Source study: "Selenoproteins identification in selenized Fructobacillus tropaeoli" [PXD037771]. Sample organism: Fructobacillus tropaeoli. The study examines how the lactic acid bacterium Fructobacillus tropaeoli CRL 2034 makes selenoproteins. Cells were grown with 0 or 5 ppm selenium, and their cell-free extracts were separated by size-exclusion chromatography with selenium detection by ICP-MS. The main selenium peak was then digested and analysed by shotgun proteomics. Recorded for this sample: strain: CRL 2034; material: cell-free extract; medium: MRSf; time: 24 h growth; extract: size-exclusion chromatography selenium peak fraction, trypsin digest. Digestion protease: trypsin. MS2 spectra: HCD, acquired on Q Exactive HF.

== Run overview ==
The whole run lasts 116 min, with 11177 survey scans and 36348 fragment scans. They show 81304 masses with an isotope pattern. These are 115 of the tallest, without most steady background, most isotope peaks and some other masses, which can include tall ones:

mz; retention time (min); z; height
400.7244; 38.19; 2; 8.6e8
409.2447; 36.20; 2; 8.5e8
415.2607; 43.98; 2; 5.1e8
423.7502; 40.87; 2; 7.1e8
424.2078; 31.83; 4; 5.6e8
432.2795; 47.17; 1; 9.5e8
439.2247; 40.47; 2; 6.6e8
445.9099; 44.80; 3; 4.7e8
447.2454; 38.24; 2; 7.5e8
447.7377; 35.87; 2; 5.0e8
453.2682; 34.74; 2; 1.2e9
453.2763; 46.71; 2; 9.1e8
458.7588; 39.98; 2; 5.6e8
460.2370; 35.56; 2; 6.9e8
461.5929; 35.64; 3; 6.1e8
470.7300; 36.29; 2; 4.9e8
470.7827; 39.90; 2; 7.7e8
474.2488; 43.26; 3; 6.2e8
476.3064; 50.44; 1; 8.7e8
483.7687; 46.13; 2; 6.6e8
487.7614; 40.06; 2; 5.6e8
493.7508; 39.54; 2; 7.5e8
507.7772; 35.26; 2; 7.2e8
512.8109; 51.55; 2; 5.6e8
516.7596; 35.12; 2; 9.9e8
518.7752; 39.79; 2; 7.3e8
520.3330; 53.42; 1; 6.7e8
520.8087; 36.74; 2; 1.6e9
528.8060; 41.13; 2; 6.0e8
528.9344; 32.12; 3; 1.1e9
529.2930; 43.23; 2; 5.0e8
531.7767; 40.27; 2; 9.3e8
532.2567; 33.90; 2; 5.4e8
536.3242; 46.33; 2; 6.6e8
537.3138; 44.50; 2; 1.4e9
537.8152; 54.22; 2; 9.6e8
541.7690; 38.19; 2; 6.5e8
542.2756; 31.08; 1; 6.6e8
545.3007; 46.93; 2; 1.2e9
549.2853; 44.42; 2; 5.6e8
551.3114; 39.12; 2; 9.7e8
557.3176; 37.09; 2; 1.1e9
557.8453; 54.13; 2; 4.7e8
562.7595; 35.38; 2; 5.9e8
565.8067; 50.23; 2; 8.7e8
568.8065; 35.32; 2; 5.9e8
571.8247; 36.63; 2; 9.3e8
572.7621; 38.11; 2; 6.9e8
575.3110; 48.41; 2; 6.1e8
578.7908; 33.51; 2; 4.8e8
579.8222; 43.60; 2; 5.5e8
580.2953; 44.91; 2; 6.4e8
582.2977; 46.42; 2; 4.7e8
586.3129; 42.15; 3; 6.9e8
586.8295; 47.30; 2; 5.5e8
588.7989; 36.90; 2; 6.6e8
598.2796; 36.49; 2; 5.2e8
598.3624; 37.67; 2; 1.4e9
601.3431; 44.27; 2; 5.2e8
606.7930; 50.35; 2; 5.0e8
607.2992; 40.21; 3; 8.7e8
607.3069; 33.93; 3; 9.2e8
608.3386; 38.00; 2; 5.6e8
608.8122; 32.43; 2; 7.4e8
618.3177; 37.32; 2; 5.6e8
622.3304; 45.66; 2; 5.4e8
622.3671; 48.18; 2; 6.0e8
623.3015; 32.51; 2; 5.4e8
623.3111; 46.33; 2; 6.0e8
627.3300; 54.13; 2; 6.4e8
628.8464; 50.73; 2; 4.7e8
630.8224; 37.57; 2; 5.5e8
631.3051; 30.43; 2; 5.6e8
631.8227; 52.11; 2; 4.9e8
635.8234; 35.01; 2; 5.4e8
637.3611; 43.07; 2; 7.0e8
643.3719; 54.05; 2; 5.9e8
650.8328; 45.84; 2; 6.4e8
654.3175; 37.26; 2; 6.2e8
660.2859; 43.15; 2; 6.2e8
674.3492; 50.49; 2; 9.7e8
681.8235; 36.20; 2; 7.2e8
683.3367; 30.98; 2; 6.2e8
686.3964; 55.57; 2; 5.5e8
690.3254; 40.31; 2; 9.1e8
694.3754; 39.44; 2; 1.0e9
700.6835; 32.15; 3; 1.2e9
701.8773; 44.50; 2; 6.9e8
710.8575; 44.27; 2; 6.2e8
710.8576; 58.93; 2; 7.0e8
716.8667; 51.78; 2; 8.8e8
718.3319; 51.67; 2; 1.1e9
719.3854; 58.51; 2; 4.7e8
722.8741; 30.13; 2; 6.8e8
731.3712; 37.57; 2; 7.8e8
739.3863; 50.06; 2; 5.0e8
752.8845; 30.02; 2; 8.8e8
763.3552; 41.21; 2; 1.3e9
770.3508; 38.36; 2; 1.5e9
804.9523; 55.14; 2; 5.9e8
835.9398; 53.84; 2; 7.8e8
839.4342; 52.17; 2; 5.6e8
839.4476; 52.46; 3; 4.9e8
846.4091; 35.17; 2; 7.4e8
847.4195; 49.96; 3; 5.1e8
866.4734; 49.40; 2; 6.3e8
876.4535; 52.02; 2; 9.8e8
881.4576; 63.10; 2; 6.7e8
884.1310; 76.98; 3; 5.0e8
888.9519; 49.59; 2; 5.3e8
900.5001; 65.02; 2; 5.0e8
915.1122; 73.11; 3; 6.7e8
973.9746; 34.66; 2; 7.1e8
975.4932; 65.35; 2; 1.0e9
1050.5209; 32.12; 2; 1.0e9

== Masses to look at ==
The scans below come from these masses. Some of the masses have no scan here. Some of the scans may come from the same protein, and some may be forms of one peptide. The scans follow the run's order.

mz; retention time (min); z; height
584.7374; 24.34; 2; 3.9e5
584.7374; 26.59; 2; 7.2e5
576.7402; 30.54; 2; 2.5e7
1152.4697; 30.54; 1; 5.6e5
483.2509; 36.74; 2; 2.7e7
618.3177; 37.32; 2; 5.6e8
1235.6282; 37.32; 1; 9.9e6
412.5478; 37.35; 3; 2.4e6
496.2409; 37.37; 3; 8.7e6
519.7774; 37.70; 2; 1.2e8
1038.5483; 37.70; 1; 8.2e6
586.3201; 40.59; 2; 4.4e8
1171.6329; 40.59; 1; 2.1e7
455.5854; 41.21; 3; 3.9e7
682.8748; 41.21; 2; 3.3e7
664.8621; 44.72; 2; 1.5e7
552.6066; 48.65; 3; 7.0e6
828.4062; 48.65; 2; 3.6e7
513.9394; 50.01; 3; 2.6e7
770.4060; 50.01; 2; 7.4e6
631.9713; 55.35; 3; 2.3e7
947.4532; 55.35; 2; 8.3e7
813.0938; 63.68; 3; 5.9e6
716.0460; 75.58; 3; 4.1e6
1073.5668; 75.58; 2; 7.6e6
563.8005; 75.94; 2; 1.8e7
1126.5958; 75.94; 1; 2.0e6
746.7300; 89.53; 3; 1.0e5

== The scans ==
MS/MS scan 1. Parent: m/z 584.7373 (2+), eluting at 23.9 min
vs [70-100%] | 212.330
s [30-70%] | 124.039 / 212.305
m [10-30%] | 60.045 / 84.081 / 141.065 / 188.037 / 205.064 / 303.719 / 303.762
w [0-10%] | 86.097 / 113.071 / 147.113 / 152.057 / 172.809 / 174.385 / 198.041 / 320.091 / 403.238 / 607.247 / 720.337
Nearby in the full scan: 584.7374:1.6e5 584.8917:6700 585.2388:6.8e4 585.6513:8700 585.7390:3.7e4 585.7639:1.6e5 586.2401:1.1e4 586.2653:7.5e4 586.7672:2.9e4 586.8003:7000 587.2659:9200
Fragment matches:
Imm-S	60.045
Imm-K-NH3	84.081
Imm-L/I	86.097
b2-CH4SO	141.065
y1	147.113
b2	205.064
b3	320.091
y5	607.247
y6	720.337
Sequences that fit:
1. GM[Oxidation]DELSDEEK | 0.90
Source protein: ATP synthase subunit beta (atpD, A0A3F3H0Q5)

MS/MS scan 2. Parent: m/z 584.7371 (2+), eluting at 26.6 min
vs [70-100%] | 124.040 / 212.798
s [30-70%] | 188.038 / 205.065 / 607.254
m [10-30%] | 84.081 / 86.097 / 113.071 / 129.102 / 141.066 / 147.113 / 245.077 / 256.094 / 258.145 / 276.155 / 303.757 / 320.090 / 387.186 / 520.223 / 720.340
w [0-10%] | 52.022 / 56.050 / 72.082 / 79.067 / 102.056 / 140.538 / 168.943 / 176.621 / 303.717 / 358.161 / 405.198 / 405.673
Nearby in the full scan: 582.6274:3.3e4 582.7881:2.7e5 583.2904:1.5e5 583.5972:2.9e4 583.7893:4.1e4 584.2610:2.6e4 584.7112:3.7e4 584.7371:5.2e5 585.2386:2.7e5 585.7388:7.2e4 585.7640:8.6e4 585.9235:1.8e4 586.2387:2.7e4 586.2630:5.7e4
Same precursor as scan 1, but 3 min later. The peaks in common include scan 1's b2, b3, y1, y5 and y6.
Fragment matches:
Imm-K-NH3	84.081
Imm-L/I	86.097
Imm-E	102.056
y1-H2O	129.102
b2-CH4SO	141.066
y1	147.113
b2	205.065
b3-CH4SO	256.094
y2-H2O	258.145
y2	276.155
b3	320.090
int. DEL	358.161
y3-H2O	387.186
y3	405.198
y4	520.223
y5	607.254
y6	720.340
Sequences that fit:
1. GM[Oxidation]DELSDEEK | 0.99
Source protein: ATP synthase subunit beta (atpD, A0A3F3H0Q5)

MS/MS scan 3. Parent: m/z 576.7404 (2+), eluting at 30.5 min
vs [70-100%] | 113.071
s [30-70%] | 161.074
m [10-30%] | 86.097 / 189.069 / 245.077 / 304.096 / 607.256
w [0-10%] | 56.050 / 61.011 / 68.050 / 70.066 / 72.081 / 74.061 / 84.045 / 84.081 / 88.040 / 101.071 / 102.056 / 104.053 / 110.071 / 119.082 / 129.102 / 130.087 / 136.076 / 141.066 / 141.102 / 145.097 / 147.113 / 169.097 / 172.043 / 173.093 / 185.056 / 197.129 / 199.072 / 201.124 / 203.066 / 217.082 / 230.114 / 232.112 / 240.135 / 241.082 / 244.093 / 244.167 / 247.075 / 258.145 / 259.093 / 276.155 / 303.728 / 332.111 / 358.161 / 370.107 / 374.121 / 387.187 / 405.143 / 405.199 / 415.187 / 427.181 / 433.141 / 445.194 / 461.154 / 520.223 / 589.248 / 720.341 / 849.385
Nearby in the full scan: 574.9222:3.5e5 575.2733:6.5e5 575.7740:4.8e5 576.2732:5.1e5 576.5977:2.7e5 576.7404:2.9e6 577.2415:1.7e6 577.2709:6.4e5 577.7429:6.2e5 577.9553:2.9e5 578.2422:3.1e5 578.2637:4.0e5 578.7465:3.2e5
Compared with scan 2, this peptide measures about 15.99 Da lighter. Shared peaks include that scan's y1, y2, y3, y4, y5 and y6. Shifted by that mass: scan 2's b2 to 189.069, b3 to 304.096.
Fragment matches:
Imm-E-H2O	84.045
Imm-K-NH3	84.081
Imm-L/I	86.097
Imm-D	88.040
Imm-E	102.056
Imm-M	104.053
y1-H2O	129.102
y1-NH3	130.087
y1	147.113
a2	161.074
int. SD-H2O	185.056
b2	189.069
int. LS	201.124
int. SD	203.066
int. DE-CO	217.082
int. EE-H2O	241.082
int. DE	245.077
int. MD	247.075
y2-H2O	258.145
int. EE	259.093
y2	276.155
b3	304.096
int. SDE	332.111
int. DEL	358.161
int. DEE	374.121
y3-H2O	387.187
a4	405.143
y3	405.199
b4	433.141
int. DELS	445.194
int. SDEE	461.154
y4	520.223
y5-H2O	589.248
y5	607.256
y6	720.341
y7	849.385
Sequences that fit:
1. GMDELSDEEK | 0.99
Source protein: ATP synthase subunit beta (atpD, A0A3F3H0Q5)

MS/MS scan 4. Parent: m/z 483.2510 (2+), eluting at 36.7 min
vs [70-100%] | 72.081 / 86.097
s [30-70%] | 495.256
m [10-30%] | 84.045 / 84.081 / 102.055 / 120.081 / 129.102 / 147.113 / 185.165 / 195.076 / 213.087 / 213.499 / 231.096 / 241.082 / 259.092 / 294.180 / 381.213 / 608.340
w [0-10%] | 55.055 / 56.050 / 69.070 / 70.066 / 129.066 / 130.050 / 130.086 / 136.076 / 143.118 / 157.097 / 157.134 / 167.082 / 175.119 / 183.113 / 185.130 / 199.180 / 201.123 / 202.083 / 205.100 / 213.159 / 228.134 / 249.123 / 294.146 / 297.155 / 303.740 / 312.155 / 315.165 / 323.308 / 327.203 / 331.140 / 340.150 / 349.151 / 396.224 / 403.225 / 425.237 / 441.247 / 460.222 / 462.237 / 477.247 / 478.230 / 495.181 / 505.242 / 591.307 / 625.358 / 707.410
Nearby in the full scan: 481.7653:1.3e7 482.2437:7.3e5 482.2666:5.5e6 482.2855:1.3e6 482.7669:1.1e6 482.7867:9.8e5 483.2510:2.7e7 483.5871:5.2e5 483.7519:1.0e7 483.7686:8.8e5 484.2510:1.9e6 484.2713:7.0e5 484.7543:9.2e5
Fragment matches:
Imm-V	72.081
Imm-E-H2O	84.045
Imm-K-NH3	84.081
Imm-L/I	86.097
a1	102.055
Imm-F	120.081
y1-H2O	129.102
y1-NH3	130.086
y1	147.113
int. VI-CO	185.165
int. NS	202.083
int. VI	213.159
int. IN	228.134
a2	231.096
b2-H2O	241.082
b2	259.092
y2	294.180
int. INS-H2O	297.155
int. INS	315.165
int. VIN	327.203
int. NSF-H2O	331.140
b3-H2O	340.150
int. NSF	349.151
y3	381.213
int. INSF	462.237
y4-H2O	477.247
y4-NH3	478.230
y4	495.256
y5-NH3	591.307
y5	608.340
y6	707.410
Sequences that fit:
1. EEVINSFK | 0.99
Source protein: 3-oxoacyl-ACP reductase (FTRO_0041190, A0A3F3H9A4)

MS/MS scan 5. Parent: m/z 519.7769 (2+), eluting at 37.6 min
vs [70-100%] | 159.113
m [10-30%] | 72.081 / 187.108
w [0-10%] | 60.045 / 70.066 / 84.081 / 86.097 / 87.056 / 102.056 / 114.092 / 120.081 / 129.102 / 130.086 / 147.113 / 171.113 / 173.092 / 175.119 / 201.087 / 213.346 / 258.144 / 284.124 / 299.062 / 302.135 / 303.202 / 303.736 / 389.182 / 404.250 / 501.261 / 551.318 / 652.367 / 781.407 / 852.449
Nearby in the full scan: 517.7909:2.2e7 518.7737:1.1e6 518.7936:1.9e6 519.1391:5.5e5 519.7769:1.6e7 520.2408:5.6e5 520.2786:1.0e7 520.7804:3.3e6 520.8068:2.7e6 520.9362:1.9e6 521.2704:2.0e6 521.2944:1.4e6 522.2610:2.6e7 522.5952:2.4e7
Fragment matches:
a1	60.045
Imm-V	72.081
Imm-K-NH3	84.081
Imm-E	102.056
Imm-F	120.081
y1-H2O	129.102
y1-NH3	130.086
y1	147.113
a2	159.113
int. VA	171.113
int. AE-CO	173.092
b2	187.108
int. AE	201.087
b3	258.144
int. AET-H2O	284.124
int. AET	302.135
y3	303.202
y4	404.250
y5	551.318
y6	652.367
y7	781.407
y8	852.449
Sequences that fit:
1. SVAETFTGVK | 0.99
Source protein: ATP synthase subunit beta (atpD, A0A3F3H0Q5)

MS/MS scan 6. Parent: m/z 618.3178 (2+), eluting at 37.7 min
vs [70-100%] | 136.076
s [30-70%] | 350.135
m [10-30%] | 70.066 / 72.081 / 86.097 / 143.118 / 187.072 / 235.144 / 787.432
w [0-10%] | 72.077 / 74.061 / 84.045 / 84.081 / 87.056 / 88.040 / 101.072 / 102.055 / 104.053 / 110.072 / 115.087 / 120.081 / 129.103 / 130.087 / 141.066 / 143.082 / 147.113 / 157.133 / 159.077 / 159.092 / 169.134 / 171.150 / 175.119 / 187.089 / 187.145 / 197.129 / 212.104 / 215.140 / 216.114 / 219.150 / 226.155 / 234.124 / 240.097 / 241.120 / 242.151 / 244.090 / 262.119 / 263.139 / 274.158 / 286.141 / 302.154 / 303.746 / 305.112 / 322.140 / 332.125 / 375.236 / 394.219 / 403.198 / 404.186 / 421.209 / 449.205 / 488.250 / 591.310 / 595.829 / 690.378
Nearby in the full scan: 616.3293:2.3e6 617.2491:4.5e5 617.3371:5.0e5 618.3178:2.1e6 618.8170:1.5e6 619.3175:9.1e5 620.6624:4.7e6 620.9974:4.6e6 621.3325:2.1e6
Fragment matches:
Imm-P	70.066
Imm-V	72.081
Imm-T	74.061
Imm-E-H2O	84.045
Imm-E	102.055
Imm-Y	136.076
a2	159.077
int. VP-CO	169.134
y1	175.119
b2	187.072
int. VP	197.129
int. YV-CO	235.144
int. YV	263.139
a3	322.140
b3-H2O	332.125
b3	350.135
y3	375.236
y7++	394.219
a4	421.209
b4	449.205
y5	591.310
y6	690.378
y7	787.432
Sequences that fit:
1. GEYVPVSETVR | 0.99
Source protein: ATP synthase subunit beta (atpD, A0A3F3H0Q5)

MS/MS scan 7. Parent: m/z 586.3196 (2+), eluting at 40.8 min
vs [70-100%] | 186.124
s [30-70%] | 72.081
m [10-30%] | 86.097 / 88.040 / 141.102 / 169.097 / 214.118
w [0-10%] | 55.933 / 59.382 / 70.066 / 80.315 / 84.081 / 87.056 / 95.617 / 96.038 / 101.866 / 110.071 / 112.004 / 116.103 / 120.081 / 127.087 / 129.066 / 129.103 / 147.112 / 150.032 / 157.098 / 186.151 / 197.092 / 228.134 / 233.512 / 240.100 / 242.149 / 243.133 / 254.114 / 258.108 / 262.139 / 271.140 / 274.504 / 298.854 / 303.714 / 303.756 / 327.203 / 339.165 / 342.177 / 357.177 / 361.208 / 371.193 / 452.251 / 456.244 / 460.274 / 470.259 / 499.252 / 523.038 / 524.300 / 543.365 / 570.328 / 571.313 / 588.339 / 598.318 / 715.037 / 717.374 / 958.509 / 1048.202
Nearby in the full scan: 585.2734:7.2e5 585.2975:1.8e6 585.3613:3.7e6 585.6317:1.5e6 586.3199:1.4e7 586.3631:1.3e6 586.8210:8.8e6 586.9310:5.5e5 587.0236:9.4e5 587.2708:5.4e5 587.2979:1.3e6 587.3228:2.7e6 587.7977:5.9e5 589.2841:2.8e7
Fragment matches:
Imm-V	72.081
Imm-K-NH3	84.081
Imm-L/I	86.097
a1	87.056
Imm-D	88.040
int. GA	129.066
y1-H2O	129.103
y1	147.112
int. VG	157.098
a2	186.124
b2-NH3	197.092
b2	214.118
int. QV	228.134
int. EQ-H2O	240.100
int. GAI	242.149
int. IE	243.133
b3-NH3	254.114
int. EQ	258.108
y2	262.139
b3	271.140
int. QVV	327.203
int. EQV-H2O	339.165
b4	342.177
int. EQV	357.177
y3	361.208
int. IEQ	371.193
int. EQVV	456.244
y4	460.274
int. IEQV	470.259
y5-H2O	570.328
y5-NH3	571.313
y5	588.339
y6	717.374
y9	958.509
Sequences that fit:
1. NVGAIEQVVDK | 0.99
Source protein: ATP synthase subunit beta (atpD, A0A3F3H0Q5)

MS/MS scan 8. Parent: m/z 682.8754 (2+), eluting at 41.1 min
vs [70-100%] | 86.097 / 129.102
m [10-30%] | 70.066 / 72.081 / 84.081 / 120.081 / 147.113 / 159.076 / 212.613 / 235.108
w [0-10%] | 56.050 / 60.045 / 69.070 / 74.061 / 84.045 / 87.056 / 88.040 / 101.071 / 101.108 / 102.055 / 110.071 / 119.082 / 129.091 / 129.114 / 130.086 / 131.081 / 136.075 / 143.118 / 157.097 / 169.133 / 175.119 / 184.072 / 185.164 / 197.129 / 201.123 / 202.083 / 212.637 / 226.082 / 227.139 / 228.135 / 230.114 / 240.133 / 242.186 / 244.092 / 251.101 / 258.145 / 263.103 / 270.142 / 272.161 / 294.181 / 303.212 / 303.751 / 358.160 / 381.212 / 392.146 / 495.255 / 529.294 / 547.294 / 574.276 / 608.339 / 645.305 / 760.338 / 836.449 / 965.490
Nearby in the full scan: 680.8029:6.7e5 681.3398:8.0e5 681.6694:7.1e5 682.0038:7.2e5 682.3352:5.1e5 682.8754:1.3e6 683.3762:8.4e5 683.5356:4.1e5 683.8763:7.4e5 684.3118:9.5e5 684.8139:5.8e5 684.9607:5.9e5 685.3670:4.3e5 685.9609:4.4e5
Compared with scan 4, this peptide measures about 399.25 Da heavier. The peaks in common include that scan's y1, y2, y3, y4 and y5.
Fragment matches:
a1	60.045
Imm-V	72.081
Imm-E-H2O	84.045
Imm-K-NH3	84.081
Imm-L/I	86.097
Imm-N	87.056
Imm-K	101.108
Imm-E	102.055
Imm-F	120.081
y1-H2O	129.102
y1-NH3	130.086
a2	131.081
y1	147.113
b2	159.076
int. NS-H2O	184.072
int. NS	202.083
int. IN	228.135
int. SF	235.108
int. KE-H2O	240.133
int. IK	242.186
int. KE	258.145
b3	272.161
y2	294.181
int. EEV	358.160
y3	381.212
y4	495.255
b5	529.294
y9++	547.294
y5	608.339
y7	836.449
y8	965.490
Sequences that fit:
1. SAIKEEVINSFK | 0.99
Source protein: 3-oxoacyl-ACP reductase (FTRO_0041190, A0A3F3H9A4)

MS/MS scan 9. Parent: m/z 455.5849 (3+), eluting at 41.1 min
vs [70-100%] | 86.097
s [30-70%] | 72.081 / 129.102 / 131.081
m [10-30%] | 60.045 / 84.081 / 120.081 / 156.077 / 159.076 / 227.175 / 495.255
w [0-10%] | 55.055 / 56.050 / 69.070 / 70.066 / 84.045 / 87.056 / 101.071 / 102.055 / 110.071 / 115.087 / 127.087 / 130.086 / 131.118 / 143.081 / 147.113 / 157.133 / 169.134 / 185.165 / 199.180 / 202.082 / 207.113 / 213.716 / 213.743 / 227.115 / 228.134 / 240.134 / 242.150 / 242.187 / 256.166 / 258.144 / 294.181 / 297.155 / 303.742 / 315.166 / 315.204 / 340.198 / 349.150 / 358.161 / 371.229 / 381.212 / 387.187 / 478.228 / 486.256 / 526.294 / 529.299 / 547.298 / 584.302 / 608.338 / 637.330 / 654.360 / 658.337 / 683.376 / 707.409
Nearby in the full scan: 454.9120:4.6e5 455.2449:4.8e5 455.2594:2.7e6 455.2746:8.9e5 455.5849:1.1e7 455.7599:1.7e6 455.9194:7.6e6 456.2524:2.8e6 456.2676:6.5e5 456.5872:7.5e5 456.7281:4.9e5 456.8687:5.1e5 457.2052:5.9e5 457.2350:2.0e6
The same neutral mass as scan 8, in a different charge state and at about the same time. Recurring here: scan 8's b2, b5, y1, y2, y3, y4, y5 and y9++.
Fragment matches:
a1	60.045
Imm-V	72.081
Imm-E-H2O	84.045
Imm-K-NH3	84.081
Imm-L/I	86.097
Imm-N	87.056
Imm-E	102.055
Imm-F	120.081
y1-H2O	129.102
y1-NH3	130.086
a2	131.081
y1	147.113
b2	159.076
int. NS	202.082
int. IN	228.134
int. KE-H2O	240.134
int. IK	242.187
int. KE	258.144
y2	294.181
int. INS-H2O	297.155
int. INS	315.166
int. NSF	349.150
int. EEV	358.161
int. IKE	371.229
y3	381.212
int. KEE	387.187
y4-NH3	478.228
int. KEEV	486.256
y4	495.255
b5	529.299
y9++	547.298
y5	608.338
b6	658.337
y6	707.409
Sequences that fit:
1. SAIKEEVINSFK | 0.99
Source protein: 3-oxoacyl-ACP reductase (FTRO_0041190, A0A3F3H9A4)

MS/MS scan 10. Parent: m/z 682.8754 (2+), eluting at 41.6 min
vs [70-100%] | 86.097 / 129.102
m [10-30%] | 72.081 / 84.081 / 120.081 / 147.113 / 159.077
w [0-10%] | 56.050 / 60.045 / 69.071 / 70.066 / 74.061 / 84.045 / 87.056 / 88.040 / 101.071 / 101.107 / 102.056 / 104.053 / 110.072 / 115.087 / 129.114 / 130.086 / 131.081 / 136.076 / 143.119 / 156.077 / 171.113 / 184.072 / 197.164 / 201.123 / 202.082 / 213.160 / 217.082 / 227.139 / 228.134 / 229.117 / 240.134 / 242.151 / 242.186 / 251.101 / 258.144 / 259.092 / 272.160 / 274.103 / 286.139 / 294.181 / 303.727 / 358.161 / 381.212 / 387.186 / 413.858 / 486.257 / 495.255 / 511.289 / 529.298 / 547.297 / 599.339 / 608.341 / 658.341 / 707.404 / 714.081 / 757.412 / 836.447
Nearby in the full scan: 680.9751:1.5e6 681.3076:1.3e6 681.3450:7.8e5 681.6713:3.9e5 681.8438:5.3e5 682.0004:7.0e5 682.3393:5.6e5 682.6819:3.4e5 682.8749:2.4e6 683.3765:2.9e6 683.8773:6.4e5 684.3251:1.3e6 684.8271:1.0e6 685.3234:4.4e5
Same precursor as scan 8. Recurring here: scan 8's b5, y1, y2, y3, y4, y5, y7 and y9++.
Fragment matches:
a1	60.045
Imm-V	72.081
Imm-E-H2O	84.045
Imm-K-NH3	84.081
Imm-L/I	86.097
Imm-N	87.056
Imm-K	101.107
Imm-E	102.056
Imm-F	120.081
y1-H2O	129.102
y1-NH3	130.086
a2	131.081
y1	147.113
b2	159.077
int. NS-H2O	184.072
int. EV-CO	201.123
int. NS	202.082
int. VI	213.160
int. IN	228.134
int. EV	229.117
int. KE-H2O	240.134
int. IK	242.186
int. KE	258.144
int. EE	259.092
b3	272.160
y2	294.181
int. EEV	358.161
y3	381.212
int. KEE	387.186
int. KEEV	486.257
y4	495.255
b5-H2O	511.289
b5	529.298
y9++	547.297
y5	608.341
b6	658.341
y6	707.404
b7	757.412
y7	836.447
Sequences that fit:
1. SAIKEEVINSFK | 0.99
Source protein: 3-oxoacyl-ACP reductase (FTRO_0041190, A0A3F3H9A4)

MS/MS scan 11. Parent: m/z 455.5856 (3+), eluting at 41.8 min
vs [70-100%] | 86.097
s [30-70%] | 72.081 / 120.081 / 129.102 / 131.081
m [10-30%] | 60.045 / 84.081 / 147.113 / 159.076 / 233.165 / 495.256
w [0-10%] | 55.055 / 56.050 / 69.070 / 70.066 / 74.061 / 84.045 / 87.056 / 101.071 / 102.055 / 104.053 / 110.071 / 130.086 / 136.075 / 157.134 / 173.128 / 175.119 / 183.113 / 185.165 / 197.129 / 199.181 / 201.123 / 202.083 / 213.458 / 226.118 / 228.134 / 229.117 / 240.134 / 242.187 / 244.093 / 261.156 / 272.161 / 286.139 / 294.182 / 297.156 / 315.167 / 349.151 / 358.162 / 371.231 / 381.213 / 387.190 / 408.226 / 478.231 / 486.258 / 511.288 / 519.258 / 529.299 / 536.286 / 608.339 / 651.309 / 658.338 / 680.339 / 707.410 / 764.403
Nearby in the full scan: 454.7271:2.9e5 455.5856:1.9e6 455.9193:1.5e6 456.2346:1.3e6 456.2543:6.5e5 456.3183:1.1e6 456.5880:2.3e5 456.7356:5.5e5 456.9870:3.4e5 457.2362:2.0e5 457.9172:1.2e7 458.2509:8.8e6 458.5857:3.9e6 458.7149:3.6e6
Same neutral mass as scan 8, in a different charge state. Shared peaks include that scan's b2, b3, b5, y1, y2, y3, y4 and y5.
Fragment matches:
a1	60.045
Imm-V	72.081
y1++	74.061
Imm-E-H2O	84.045
Imm-K-NH3	84.081
Imm-L/I	86.097
Imm-N	87.056
Imm-E	102.055
Imm-F	120.081
y1-H2O	129.102
y1-NH3	130.086
a2	131.081
y1	147.113
b2	159.076
int. EV-CO	201.123
int. NS	202.083
int. IN	228.134
int. EV	229.117
int. IK	242.187
b3	272.161
y2	294.182
int. INS-H2O	297.156
int. INS	315.167
int. NSF	349.151
int. EEV	358.162
int. IKE	371.231
y3	381.213
int. KEE	387.190
y4-NH3	478.231
int. KEEV	486.258
y4	495.256
b5-H2O	511.288
b5	529.299
b10++	536.286
y5	608.339
b6	658.338
y6	707.410
Sequences that fit:
1. SAIKEEVINSFK | 0.99
Source protein: 3-oxoacyl-ACP reductase (FTRO_0041190, A0A3F3H9A4)

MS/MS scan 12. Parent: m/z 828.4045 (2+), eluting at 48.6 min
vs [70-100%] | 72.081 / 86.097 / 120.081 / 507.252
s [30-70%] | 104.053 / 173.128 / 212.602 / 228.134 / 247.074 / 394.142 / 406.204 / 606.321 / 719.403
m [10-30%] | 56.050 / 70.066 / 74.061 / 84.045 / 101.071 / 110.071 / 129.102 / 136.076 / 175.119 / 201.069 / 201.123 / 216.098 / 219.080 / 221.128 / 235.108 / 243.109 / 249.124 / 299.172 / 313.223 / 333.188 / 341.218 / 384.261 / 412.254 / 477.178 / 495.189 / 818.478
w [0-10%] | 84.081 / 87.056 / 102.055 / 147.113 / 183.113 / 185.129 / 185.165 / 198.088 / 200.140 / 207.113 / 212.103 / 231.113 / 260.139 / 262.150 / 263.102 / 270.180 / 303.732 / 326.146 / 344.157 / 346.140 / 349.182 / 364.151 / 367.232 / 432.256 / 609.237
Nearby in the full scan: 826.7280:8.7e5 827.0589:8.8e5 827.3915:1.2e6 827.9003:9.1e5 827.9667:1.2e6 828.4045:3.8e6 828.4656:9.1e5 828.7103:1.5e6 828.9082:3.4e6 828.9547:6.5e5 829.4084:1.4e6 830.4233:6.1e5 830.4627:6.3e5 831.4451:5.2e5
Fragment matches:
Imm-V	72.081
Imm-T	74.061
Imm-Q-NH3	84.045
Imm-L/I	86.097
Imm-N	87.056
Imm-Q	101.071
Imm-M	104.053
Imm-F	120.081
int. TV-CO	173.128
y1	175.119
int. TV-H2O	183.113
int. TN-H2O	198.088
int. TV	201.123
int. TN	216.098
a2	219.080
int. FT-CO	221.128
int. FT-H2O	231.113
int. DF-CO	235.108
int. NQ	243.109
b2	247.074
int. FT	249.124
y2	262.150
int. DF	263.102
int. TNQ-H2O	326.146
int. TNQ	344.157
int. DFT-H2O	346.140
y3	349.182
int. DFT	364.151
b3	394.142
y4	406.204
b4-H2O	477.178
b4	495.189
y5	507.252
y6	606.321
b5	609.237
y7	719.403
y8	818.478
Sequences that fit:
1. MDFTNQTVLVTGSSR | 0.99
Source protein: 3-oxoacyl-ACP reductase (FTRO_0041190, A0A3F3H9A4)

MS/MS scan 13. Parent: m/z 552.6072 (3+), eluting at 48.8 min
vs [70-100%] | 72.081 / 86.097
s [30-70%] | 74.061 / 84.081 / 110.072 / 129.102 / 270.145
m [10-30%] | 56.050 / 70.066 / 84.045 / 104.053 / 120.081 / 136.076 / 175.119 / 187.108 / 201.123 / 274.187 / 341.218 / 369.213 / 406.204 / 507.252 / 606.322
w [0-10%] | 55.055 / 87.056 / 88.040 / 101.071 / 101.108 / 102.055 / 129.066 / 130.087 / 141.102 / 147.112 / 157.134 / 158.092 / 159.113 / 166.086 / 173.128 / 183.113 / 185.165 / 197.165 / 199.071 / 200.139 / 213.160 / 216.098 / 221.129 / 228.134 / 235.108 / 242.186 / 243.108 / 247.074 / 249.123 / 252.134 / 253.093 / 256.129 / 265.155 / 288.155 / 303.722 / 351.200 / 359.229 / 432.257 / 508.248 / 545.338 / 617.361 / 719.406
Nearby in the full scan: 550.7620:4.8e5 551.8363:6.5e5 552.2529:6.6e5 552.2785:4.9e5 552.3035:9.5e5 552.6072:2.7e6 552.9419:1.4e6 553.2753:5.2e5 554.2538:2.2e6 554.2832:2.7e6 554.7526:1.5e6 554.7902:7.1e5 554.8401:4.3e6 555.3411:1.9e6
Same neutral mass as scan 12, in a different charge state and at about the same time. Recurring here: that scan's b2, y1, y4, y5, y6 and y7.
Fragment matches:
Imm-V	72.081
Imm-T	74.061
Imm-Q-NH3	84.045
Imm-L/I	86.097
Imm-N	87.056
Imm-D	88.040
Imm-Q	101.071
Imm-M	104.053
Imm-F	120.081
y1-NH3	158.092
y1	175.119
b2	247.074
y7-H2O++	351.200
y4	406.204
y5	507.252
y6	606.322
y7	719.406
Sequences that fit:
1. MDFTNQTVLVTGSSR | 0.90
Source protein: 3-oxoacyl-ACP reductase (FTRO_0041190, A0A3F3H9A4)

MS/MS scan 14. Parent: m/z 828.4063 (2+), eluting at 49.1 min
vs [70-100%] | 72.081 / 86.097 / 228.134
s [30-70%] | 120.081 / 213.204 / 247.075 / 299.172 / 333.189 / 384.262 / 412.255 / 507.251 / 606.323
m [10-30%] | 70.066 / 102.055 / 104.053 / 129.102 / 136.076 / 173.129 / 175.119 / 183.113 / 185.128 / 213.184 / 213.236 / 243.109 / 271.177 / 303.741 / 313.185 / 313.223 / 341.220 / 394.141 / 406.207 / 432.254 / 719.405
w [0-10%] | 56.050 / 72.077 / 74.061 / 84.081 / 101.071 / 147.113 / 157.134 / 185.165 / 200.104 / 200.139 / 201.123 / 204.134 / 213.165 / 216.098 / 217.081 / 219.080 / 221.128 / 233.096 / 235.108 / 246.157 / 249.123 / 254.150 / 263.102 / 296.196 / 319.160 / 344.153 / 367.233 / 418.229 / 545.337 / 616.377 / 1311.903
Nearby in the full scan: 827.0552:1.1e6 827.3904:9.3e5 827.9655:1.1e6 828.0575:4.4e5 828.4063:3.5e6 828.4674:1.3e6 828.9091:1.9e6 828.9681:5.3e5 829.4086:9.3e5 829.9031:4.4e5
The same neutral mass as scan 13, at another charge and at about the same time. The peaks in common include scan 13's b2, y1, y4, y5, y6 and y7.
Fragment matches:
Imm-V	72.081
Imm-T	74.061
Imm-L/I	86.097
Imm-Q	101.071
Imm-M	104.053
Imm-F	120.081
y1	175.119
a2	219.080
b2	247.075
int. TNQ	344.153
b3	394.141
y4	406.207
y5	507.251
y6	606.323
y7	719.405
Sequences that fit:
1. MDFTNQTVLVTGSSR | 0.99
Source protein: 3-oxoacyl-ACP reductase (FTRO_0041190, A0A3F3H9A4)

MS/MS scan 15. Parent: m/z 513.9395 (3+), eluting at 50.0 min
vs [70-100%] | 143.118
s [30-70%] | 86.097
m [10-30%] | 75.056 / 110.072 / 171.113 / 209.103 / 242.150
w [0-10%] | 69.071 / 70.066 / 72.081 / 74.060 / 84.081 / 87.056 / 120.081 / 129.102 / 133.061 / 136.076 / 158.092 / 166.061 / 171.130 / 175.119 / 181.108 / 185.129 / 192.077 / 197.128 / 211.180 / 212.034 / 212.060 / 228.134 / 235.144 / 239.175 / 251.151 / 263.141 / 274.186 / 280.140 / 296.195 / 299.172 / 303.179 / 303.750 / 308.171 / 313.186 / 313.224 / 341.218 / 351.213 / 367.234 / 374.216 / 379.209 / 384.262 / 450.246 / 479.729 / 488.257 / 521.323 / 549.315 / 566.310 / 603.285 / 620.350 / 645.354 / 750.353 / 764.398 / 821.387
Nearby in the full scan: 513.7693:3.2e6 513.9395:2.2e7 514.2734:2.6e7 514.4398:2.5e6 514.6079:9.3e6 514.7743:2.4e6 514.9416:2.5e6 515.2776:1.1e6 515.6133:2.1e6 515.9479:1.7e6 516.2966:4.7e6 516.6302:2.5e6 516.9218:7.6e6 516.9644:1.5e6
Fragment matches:
Imm-V	72.081
Imm-L/I	86.097
Imm-N	87.056
Imm-H	110.072
Imm-F	120.081
a2	143.118
y1-NH3	158.092
b2	171.113
y1	175.119
int. AH-CO	181.108
int. LA	185.129
int. AH	209.103
b3	228.134
int. GLA	242.150
int. AHA	280.140
y3	303.179
int. VAH	308.171
a4	313.224
b4	341.218
y4	374.216
int. AVAH	379.209
y9++	479.729
y5	488.257
y6	603.285
y7	750.353
y8	821.387
Sequences that fit:
1. GIGLAVAHAFDNAGAR | 0.99
Source protein: 3-oxoacyl-ACP reductase (FTRO_0041190, A0A3F3H9A4)

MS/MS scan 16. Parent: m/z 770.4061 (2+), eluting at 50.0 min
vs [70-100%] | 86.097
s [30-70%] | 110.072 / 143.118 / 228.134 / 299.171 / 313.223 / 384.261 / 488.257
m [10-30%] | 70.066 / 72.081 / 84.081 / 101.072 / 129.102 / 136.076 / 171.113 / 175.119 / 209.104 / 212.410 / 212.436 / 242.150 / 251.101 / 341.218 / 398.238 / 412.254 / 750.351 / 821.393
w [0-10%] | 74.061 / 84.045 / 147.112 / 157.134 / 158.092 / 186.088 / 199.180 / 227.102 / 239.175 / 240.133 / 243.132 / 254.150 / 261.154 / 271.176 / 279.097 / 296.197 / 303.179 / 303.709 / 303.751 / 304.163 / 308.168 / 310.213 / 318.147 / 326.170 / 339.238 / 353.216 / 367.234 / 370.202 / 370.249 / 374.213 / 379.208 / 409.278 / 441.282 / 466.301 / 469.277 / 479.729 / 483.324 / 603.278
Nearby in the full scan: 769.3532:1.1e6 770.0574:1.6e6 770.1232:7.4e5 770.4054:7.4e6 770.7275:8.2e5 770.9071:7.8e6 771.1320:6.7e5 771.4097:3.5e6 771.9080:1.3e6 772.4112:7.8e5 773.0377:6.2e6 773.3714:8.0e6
The same neutral mass as scan 15, in a different charge state and at about the same time. The peaks in common include that scan's y1, y3, y4, y5, y6, y7, y8 and y9++.
Fragment matches:
Imm-V	72.081
Imm-L/I	86.097
Imm-H	110.072
a2	143.118
y1-NH3	158.092
b2	171.113
y1	175.119
int. NA	186.088
int. AH	209.104
b3	228.134
int. GLA	242.150
y3	303.179
a4	313.223
b4	341.218
y4	374.213
int. AVAH	379.208
a5	384.261
b5	412.254
y9++	479.729
y5	488.257
y6	603.278
y7	750.351
y8	821.393
Sequences that fit:
1. GIGLAVAHAFDNAGAR | 0.99
Source protein: 3-oxoacyl-ACP reductase (FTRO_0041190, A0A3F3H9A4)

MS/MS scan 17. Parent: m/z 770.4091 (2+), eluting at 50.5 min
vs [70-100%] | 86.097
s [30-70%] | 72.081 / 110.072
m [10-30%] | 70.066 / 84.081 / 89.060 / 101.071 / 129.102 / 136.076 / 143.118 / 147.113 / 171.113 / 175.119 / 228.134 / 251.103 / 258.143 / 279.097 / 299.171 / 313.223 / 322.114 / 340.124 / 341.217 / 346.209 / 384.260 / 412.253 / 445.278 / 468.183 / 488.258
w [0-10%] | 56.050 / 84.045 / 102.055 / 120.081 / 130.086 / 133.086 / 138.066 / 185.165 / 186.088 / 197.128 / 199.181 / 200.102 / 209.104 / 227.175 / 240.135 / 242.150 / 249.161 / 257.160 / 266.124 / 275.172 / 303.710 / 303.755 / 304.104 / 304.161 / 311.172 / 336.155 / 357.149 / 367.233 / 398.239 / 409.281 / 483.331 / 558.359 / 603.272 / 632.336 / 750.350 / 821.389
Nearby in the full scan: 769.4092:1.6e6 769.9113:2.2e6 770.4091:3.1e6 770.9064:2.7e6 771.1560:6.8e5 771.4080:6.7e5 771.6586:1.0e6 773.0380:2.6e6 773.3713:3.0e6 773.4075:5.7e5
Same precursor as scan 16 and at about the same time. Recurring here: that scan's b2, b3, b4, b5, y1, y5, y7 and y8.
Fragment matches:
Imm-V	72.081
Imm-L/I	86.097
Imm-H	110.072
Imm-F	120.081
a2	143.118
b2	171.113
y1	175.119
int. AGA	200.102
b3	228.134
int. GLA	242.150
a4	313.223
b4	341.217
a5	384.260
b5	412.253
y5	488.258
y7	750.350
y8	821.389
Sequences that fit:
1. GIGLAVAHAFDNAGAR | 0.99
Source protein: 3-oxoacyl-ACP reductase (FTRO_0041190, A0A3F3H9A4)

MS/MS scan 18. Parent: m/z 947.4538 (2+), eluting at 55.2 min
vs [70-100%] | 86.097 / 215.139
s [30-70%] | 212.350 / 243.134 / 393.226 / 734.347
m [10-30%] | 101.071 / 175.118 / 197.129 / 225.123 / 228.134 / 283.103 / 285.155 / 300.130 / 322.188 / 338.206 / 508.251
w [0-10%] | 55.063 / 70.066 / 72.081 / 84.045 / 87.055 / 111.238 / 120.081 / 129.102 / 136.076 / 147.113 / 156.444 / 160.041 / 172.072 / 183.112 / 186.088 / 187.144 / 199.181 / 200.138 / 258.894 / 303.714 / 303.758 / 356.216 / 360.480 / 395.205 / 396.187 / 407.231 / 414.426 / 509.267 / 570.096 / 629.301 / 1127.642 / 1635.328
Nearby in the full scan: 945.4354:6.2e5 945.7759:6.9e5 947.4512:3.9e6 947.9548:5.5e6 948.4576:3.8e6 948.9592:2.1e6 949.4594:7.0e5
Fragment matches:
Imm-P	70.066
Imm-E-H2O	84.045
Imm-L/I	86.097
Imm-N	87.055
Imm-Q	101.071
Imm-F	120.081
Imm-Y	136.076
int. NG	172.072
y1	175.118
int. GQ	186.088
int. LN-CO	200.138
a2	215.139
b2-H2O	225.123
int. LN	228.134
b2	243.134
int. LNG	285.155
int. NGQ	300.130
y2	322.188
b3-H2O	338.206
b3	356.216
y3	393.226
y4	508.251
b5-H2O	509.267
y6	734.347
Sequences that fit:
1. EILNGQYDNLPEDAFR | 0.90
Source protein: ATP synthase subunit beta (atpD, A0A3F3H0Q5)

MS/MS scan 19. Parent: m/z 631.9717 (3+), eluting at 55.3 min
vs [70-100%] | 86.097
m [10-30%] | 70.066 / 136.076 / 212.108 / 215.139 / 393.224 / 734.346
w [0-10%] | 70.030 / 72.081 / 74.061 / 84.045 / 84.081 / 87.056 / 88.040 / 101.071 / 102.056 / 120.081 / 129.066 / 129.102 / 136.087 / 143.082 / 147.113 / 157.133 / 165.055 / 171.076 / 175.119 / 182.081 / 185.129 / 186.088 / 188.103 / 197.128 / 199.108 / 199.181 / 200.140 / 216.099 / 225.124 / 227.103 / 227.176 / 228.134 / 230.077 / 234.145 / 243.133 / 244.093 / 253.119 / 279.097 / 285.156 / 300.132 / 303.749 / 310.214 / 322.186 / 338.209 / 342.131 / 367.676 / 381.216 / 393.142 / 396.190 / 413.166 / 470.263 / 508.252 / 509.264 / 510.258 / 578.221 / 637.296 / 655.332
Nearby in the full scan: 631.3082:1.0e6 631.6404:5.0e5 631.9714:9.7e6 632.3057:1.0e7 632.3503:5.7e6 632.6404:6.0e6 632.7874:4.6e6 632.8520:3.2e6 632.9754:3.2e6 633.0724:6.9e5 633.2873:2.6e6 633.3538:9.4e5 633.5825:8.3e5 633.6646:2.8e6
The same neutral mass as scan 18, at another charge and at about the same time. The peaks in common include that scan's b2, y1, y2, y3, y4 and y6.
Fragment matches:
Imm-P	70.066
Imm-E-H2O	84.045
Imm-L/I	86.097
Imm-N	87.056
Imm-D	88.040
Imm-Q	101.071
a1	102.056
Imm-F	120.081
Imm-Y	136.076
y1	175.119
int. GQ	186.088
int. PE-CO	199.108
int. IL-CO	199.181
int. LN-CO	200.140
a2	215.139
b2-H2O	225.124
int. PE	227.103
int. IL	227.176
int. LN	228.134
int. DN	230.077
b2	243.133
int. YD	279.097
int. LNG	285.156
int. NGQ	300.132
y2	322.186
b3-H2O	338.209
int. PED	342.131
y6++	367.676
int. YDN	393.142
y3	393.224
int. PEDA	413.166
b4	470.263
y4	508.252
b5-NH3	510.258
y5	637.296
b6	655.332
y6	734.346
Sequences that fit:
1. EILNGQYDNLPEDAFR | 0.99
Source protein: ATP synthase subunit beta (atpD, A0A3F3H0Q5)

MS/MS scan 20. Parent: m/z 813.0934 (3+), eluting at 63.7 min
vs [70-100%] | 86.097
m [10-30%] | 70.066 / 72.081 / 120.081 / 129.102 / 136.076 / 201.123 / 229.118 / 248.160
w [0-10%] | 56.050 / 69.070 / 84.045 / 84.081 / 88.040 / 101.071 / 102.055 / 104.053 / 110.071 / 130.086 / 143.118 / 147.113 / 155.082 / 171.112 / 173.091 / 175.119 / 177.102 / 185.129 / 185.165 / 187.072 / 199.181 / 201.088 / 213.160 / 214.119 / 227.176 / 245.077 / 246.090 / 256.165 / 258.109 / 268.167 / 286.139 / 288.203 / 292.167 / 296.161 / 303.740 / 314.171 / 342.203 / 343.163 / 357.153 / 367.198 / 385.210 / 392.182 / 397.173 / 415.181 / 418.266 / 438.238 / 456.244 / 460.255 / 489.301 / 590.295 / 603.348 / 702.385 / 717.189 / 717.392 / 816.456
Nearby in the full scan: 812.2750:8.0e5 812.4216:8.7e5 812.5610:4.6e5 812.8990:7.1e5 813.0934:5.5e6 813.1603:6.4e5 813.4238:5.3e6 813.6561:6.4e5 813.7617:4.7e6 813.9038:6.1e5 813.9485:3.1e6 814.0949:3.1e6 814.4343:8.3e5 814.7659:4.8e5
Fragment matches:
Imm-V	72.081
Imm-E-H2O	84.045
Imm-K-NH3	84.081
Imm-L/I	86.097
a1	88.040
Imm-Q	101.071
Imm-E	102.055
Imm-F	120.081
y1-H2O	129.102
y1-NH3	130.086
Imm-Y	136.076
int. GI-CO	143.118
y1	147.113
int. GI	171.112
int. LV-CO	185.165
int. EG	187.072
int. IL-CO	199.181
a2	201.123
int. LV	213.160
int. VN	214.119
int. IL	227.176
b2	229.118
y2	248.160
int. QE	258.109
int. GID	286.139
int. YK	292.167
int. IDI	342.203
int. NNAG	357.153
b3	392.182
int. EGID	415.181
y4	418.266
y5	489.301
y6	603.348
y7	717.392
y8	816.456
Sequences that fit:
1. DLYKQEGFEGIDILVNNAGITK | 0.90
Source protein: 3-oxoacyl-ACP reductase (FTRO_0041190, A0A3F3H9A4)

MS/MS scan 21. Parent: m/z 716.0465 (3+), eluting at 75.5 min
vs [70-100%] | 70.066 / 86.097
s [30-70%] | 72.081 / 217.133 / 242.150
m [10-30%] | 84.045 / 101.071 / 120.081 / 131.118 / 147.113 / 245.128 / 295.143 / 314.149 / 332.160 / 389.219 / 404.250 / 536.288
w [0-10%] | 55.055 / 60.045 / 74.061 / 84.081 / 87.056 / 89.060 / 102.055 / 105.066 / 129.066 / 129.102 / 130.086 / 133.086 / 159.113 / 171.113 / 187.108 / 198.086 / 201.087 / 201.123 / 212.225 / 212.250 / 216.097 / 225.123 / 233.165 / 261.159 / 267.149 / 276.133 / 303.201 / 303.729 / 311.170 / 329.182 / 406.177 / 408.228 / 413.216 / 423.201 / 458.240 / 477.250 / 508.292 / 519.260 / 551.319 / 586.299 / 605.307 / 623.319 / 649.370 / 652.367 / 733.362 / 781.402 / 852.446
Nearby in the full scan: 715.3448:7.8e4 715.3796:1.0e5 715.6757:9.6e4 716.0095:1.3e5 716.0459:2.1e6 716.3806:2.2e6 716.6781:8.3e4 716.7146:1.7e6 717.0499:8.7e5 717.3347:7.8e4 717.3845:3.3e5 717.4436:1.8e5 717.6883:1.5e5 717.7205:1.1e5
Relative to scan 5, this peptide measures about 1107.58 Da heavier. Recurring here: that scan's y1, y3, y4, y5, y6, y7 and y8.
Fragment matches:
Imm-S	60.045
Imm-P	70.066
Imm-V	72.081
y1++	74.061
Imm-E-H2O	84.045
Imm-K-NH3	84.081
Imm-L/I	86.097
Imm-Q	101.071
Imm-E	102.055
Imm-F	120.081
y1-H2O	129.102
y1-NH3	130.086
y1	147.113
int. SV-CO	159.113
int. VA	171.113
int. SV	187.108
int. SQ-H2O	198.086
int. AE	201.087
int. LS	201.123
int. SQ	216.097
int. PF-CO	217.133
b2-NH3	225.123
int. FL-CO	233.165
b2	242.150
int. PF	245.128
int. FL	261.159
int. FF-CO	267.149
int. QF	276.133
int. FF	295.143
y3	303.201
int. LSQ-H2O	311.170
int. PFS-H2O	314.149
int. LSQ	329.182
int. PFS	332.160
b3	389.219
y4	404.250
int. FFL	408.228
int. QFF	423.201
a4	508.292
b4-NH3	519.260
b4	536.288
y5	551.319
b5	649.370
y6	652.367
y7	781.402
y8	852.446
Sequences that fit:
1. IQFFLSQPFSVAETFTGVK | 0.99
Source protein: ATP synthase subunit beta (atpD, A0A3F3H0Q5)

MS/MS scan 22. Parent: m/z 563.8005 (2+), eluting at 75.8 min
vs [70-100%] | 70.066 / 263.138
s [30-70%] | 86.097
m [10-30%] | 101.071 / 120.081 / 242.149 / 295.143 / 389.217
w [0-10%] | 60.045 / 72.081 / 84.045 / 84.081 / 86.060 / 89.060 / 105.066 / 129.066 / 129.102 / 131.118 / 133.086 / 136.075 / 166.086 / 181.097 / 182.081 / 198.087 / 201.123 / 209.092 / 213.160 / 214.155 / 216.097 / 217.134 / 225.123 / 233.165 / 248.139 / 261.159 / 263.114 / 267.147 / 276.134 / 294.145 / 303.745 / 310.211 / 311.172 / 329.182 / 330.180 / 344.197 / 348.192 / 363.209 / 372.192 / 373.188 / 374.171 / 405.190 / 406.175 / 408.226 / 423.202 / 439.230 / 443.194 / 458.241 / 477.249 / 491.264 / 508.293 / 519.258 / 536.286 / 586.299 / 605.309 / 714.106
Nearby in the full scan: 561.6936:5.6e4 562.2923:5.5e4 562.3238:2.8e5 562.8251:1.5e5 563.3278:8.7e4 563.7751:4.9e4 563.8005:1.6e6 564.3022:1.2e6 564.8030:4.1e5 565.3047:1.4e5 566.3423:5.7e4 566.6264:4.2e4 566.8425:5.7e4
Compared with scan 21, the neutral mass is about 1019.53 Da lighter. Recurring here: scan 21's b2, b3 and b4.
Fragment matches:
Imm-S	60.045
Imm-P	70.066
Imm-Q-NH3	84.045
Imm-L/I	86.097
Imm-Q	101.071
Imm-F	120.081
y1	166.086
int. SQ-H2O	198.087
int. LS	201.123
a2	214.155
int. SQ	216.097
b2-NH3	225.123
int. FL-CO	233.165
b2	242.149
int. QF-CO	248.139
int. FL	261.159
y2	263.138
int. FF-CO	267.147
int. QF	276.134
int. FF	295.143
int. LSQ-H2O	311.172
int. LSQ	329.182
int. FLS-H2O	330.180
int. FLS	348.192
b3-NH3	372.192
y3-H2O	373.188
y3-NH3	374.171
b3	389.217
int. FFL	408.226
int. QFF	423.202
a4	508.293
b4-NH3	519.258
b4	536.286
Sequences that fit:
1. IQFFLSQPF | 0.95
Source protein: ATP synthase subunit beta (atpD, A0A3F3H0Q5)

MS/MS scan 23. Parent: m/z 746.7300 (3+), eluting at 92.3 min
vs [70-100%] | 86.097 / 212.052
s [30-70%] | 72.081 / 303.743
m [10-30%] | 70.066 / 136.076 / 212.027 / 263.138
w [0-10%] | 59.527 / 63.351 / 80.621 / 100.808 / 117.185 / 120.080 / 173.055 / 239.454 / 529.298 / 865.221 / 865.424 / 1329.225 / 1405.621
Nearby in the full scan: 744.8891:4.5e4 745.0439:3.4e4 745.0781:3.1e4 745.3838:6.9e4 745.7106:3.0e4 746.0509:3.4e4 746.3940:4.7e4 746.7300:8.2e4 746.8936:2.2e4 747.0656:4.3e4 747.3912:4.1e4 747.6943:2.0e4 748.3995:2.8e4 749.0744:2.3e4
Fragment matches: none made
Sequences that fit: no peptide assigned

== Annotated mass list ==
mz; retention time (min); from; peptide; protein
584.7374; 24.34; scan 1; GM[Oxidation]DELSDEEK; atpD
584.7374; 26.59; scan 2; GM[Oxidation]DELSDEEK; atpD
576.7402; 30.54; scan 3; GMDELSDEEK; atpD
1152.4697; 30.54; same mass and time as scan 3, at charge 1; GMDELSDEEK; atpD
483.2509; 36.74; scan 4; EEVINSFK; 3-oxoacyl-ACP reductase (A0A3F3H9A4)
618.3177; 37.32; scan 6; GEYVPVSETVR; atpD
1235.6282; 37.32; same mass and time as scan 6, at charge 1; GEYVPVSETVR; atpD
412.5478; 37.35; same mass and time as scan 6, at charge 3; GEYVPVSETVR; atpD
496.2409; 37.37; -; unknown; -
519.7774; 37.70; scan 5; SVAETFTGVK; atpD
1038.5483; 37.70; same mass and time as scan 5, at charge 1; SVAETFTGVK; atpD
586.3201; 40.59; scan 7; NVGAIEQVVDK; atpD
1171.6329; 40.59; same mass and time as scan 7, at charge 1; NVGAIEQVVDK; atpD
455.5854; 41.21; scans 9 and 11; SAIKEEVINSFK; 3-oxoacyl-ACP reductase (A0A3F3H9A4)
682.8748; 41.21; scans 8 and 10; SAIKEEVINSFK; 3-oxoacyl-ACP reductase (A0A3F3H9A4)
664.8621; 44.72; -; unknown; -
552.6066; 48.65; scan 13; MDFTNQTVLVTGSSR; 3-oxoacyl-ACP reductase (A0A3F3H9A4)
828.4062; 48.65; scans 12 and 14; MDFTNQTVLVTGSSR; 3-oxoacyl-ACP reductase (A0A3F3H9A4)
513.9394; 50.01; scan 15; GIGLAVAHAFDNAGAR; 3-oxoacyl-ACP reductase (A0A3F3H9A4)
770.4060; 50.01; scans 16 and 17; GIGLAVAHAFDNAGAR; 3-oxoacyl-ACP reductase (A0A3F3H9A4)
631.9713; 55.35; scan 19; EILNGQYDNLPEDAFR; atpD
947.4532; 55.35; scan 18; EILNGQYDNLPEDAFR; atpD
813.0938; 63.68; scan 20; DLYKQEGFEGIDILVNNAGITK; 3-oxoacyl-ACP reductase (A0A3F3H9A4)
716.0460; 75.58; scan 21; IQFFLSQPFSVAETFTGVK; atpD
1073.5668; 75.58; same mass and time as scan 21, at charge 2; IQFFLSQPFSVAETFTGVK; atpD
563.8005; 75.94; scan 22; IQFFLSQPF; atpD
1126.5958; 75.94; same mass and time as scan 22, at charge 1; IQFFLSQPF; atpD
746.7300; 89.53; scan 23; unknown; -

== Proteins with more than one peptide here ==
- Scans 1, 2, 3, 5, 6, 7, 18, 19, 21 and 22: 7 peptides of ATP synthase subunit beta (atpD, A0A3F3H0Q5). These scans cover residues 383-392, 401-430 and 434-460 of its 466 residues.
- Scans 4, 8, 9, 10, 11, 12, 13, 14, 15, 16, 17 and 20: 5 peptides of 3-oxoacyl-ACP reductase (FTRO_0041190, A0A3F3H9A4). These scans cover residues 1-31, 38-49 and 71-92 of its 242 residues.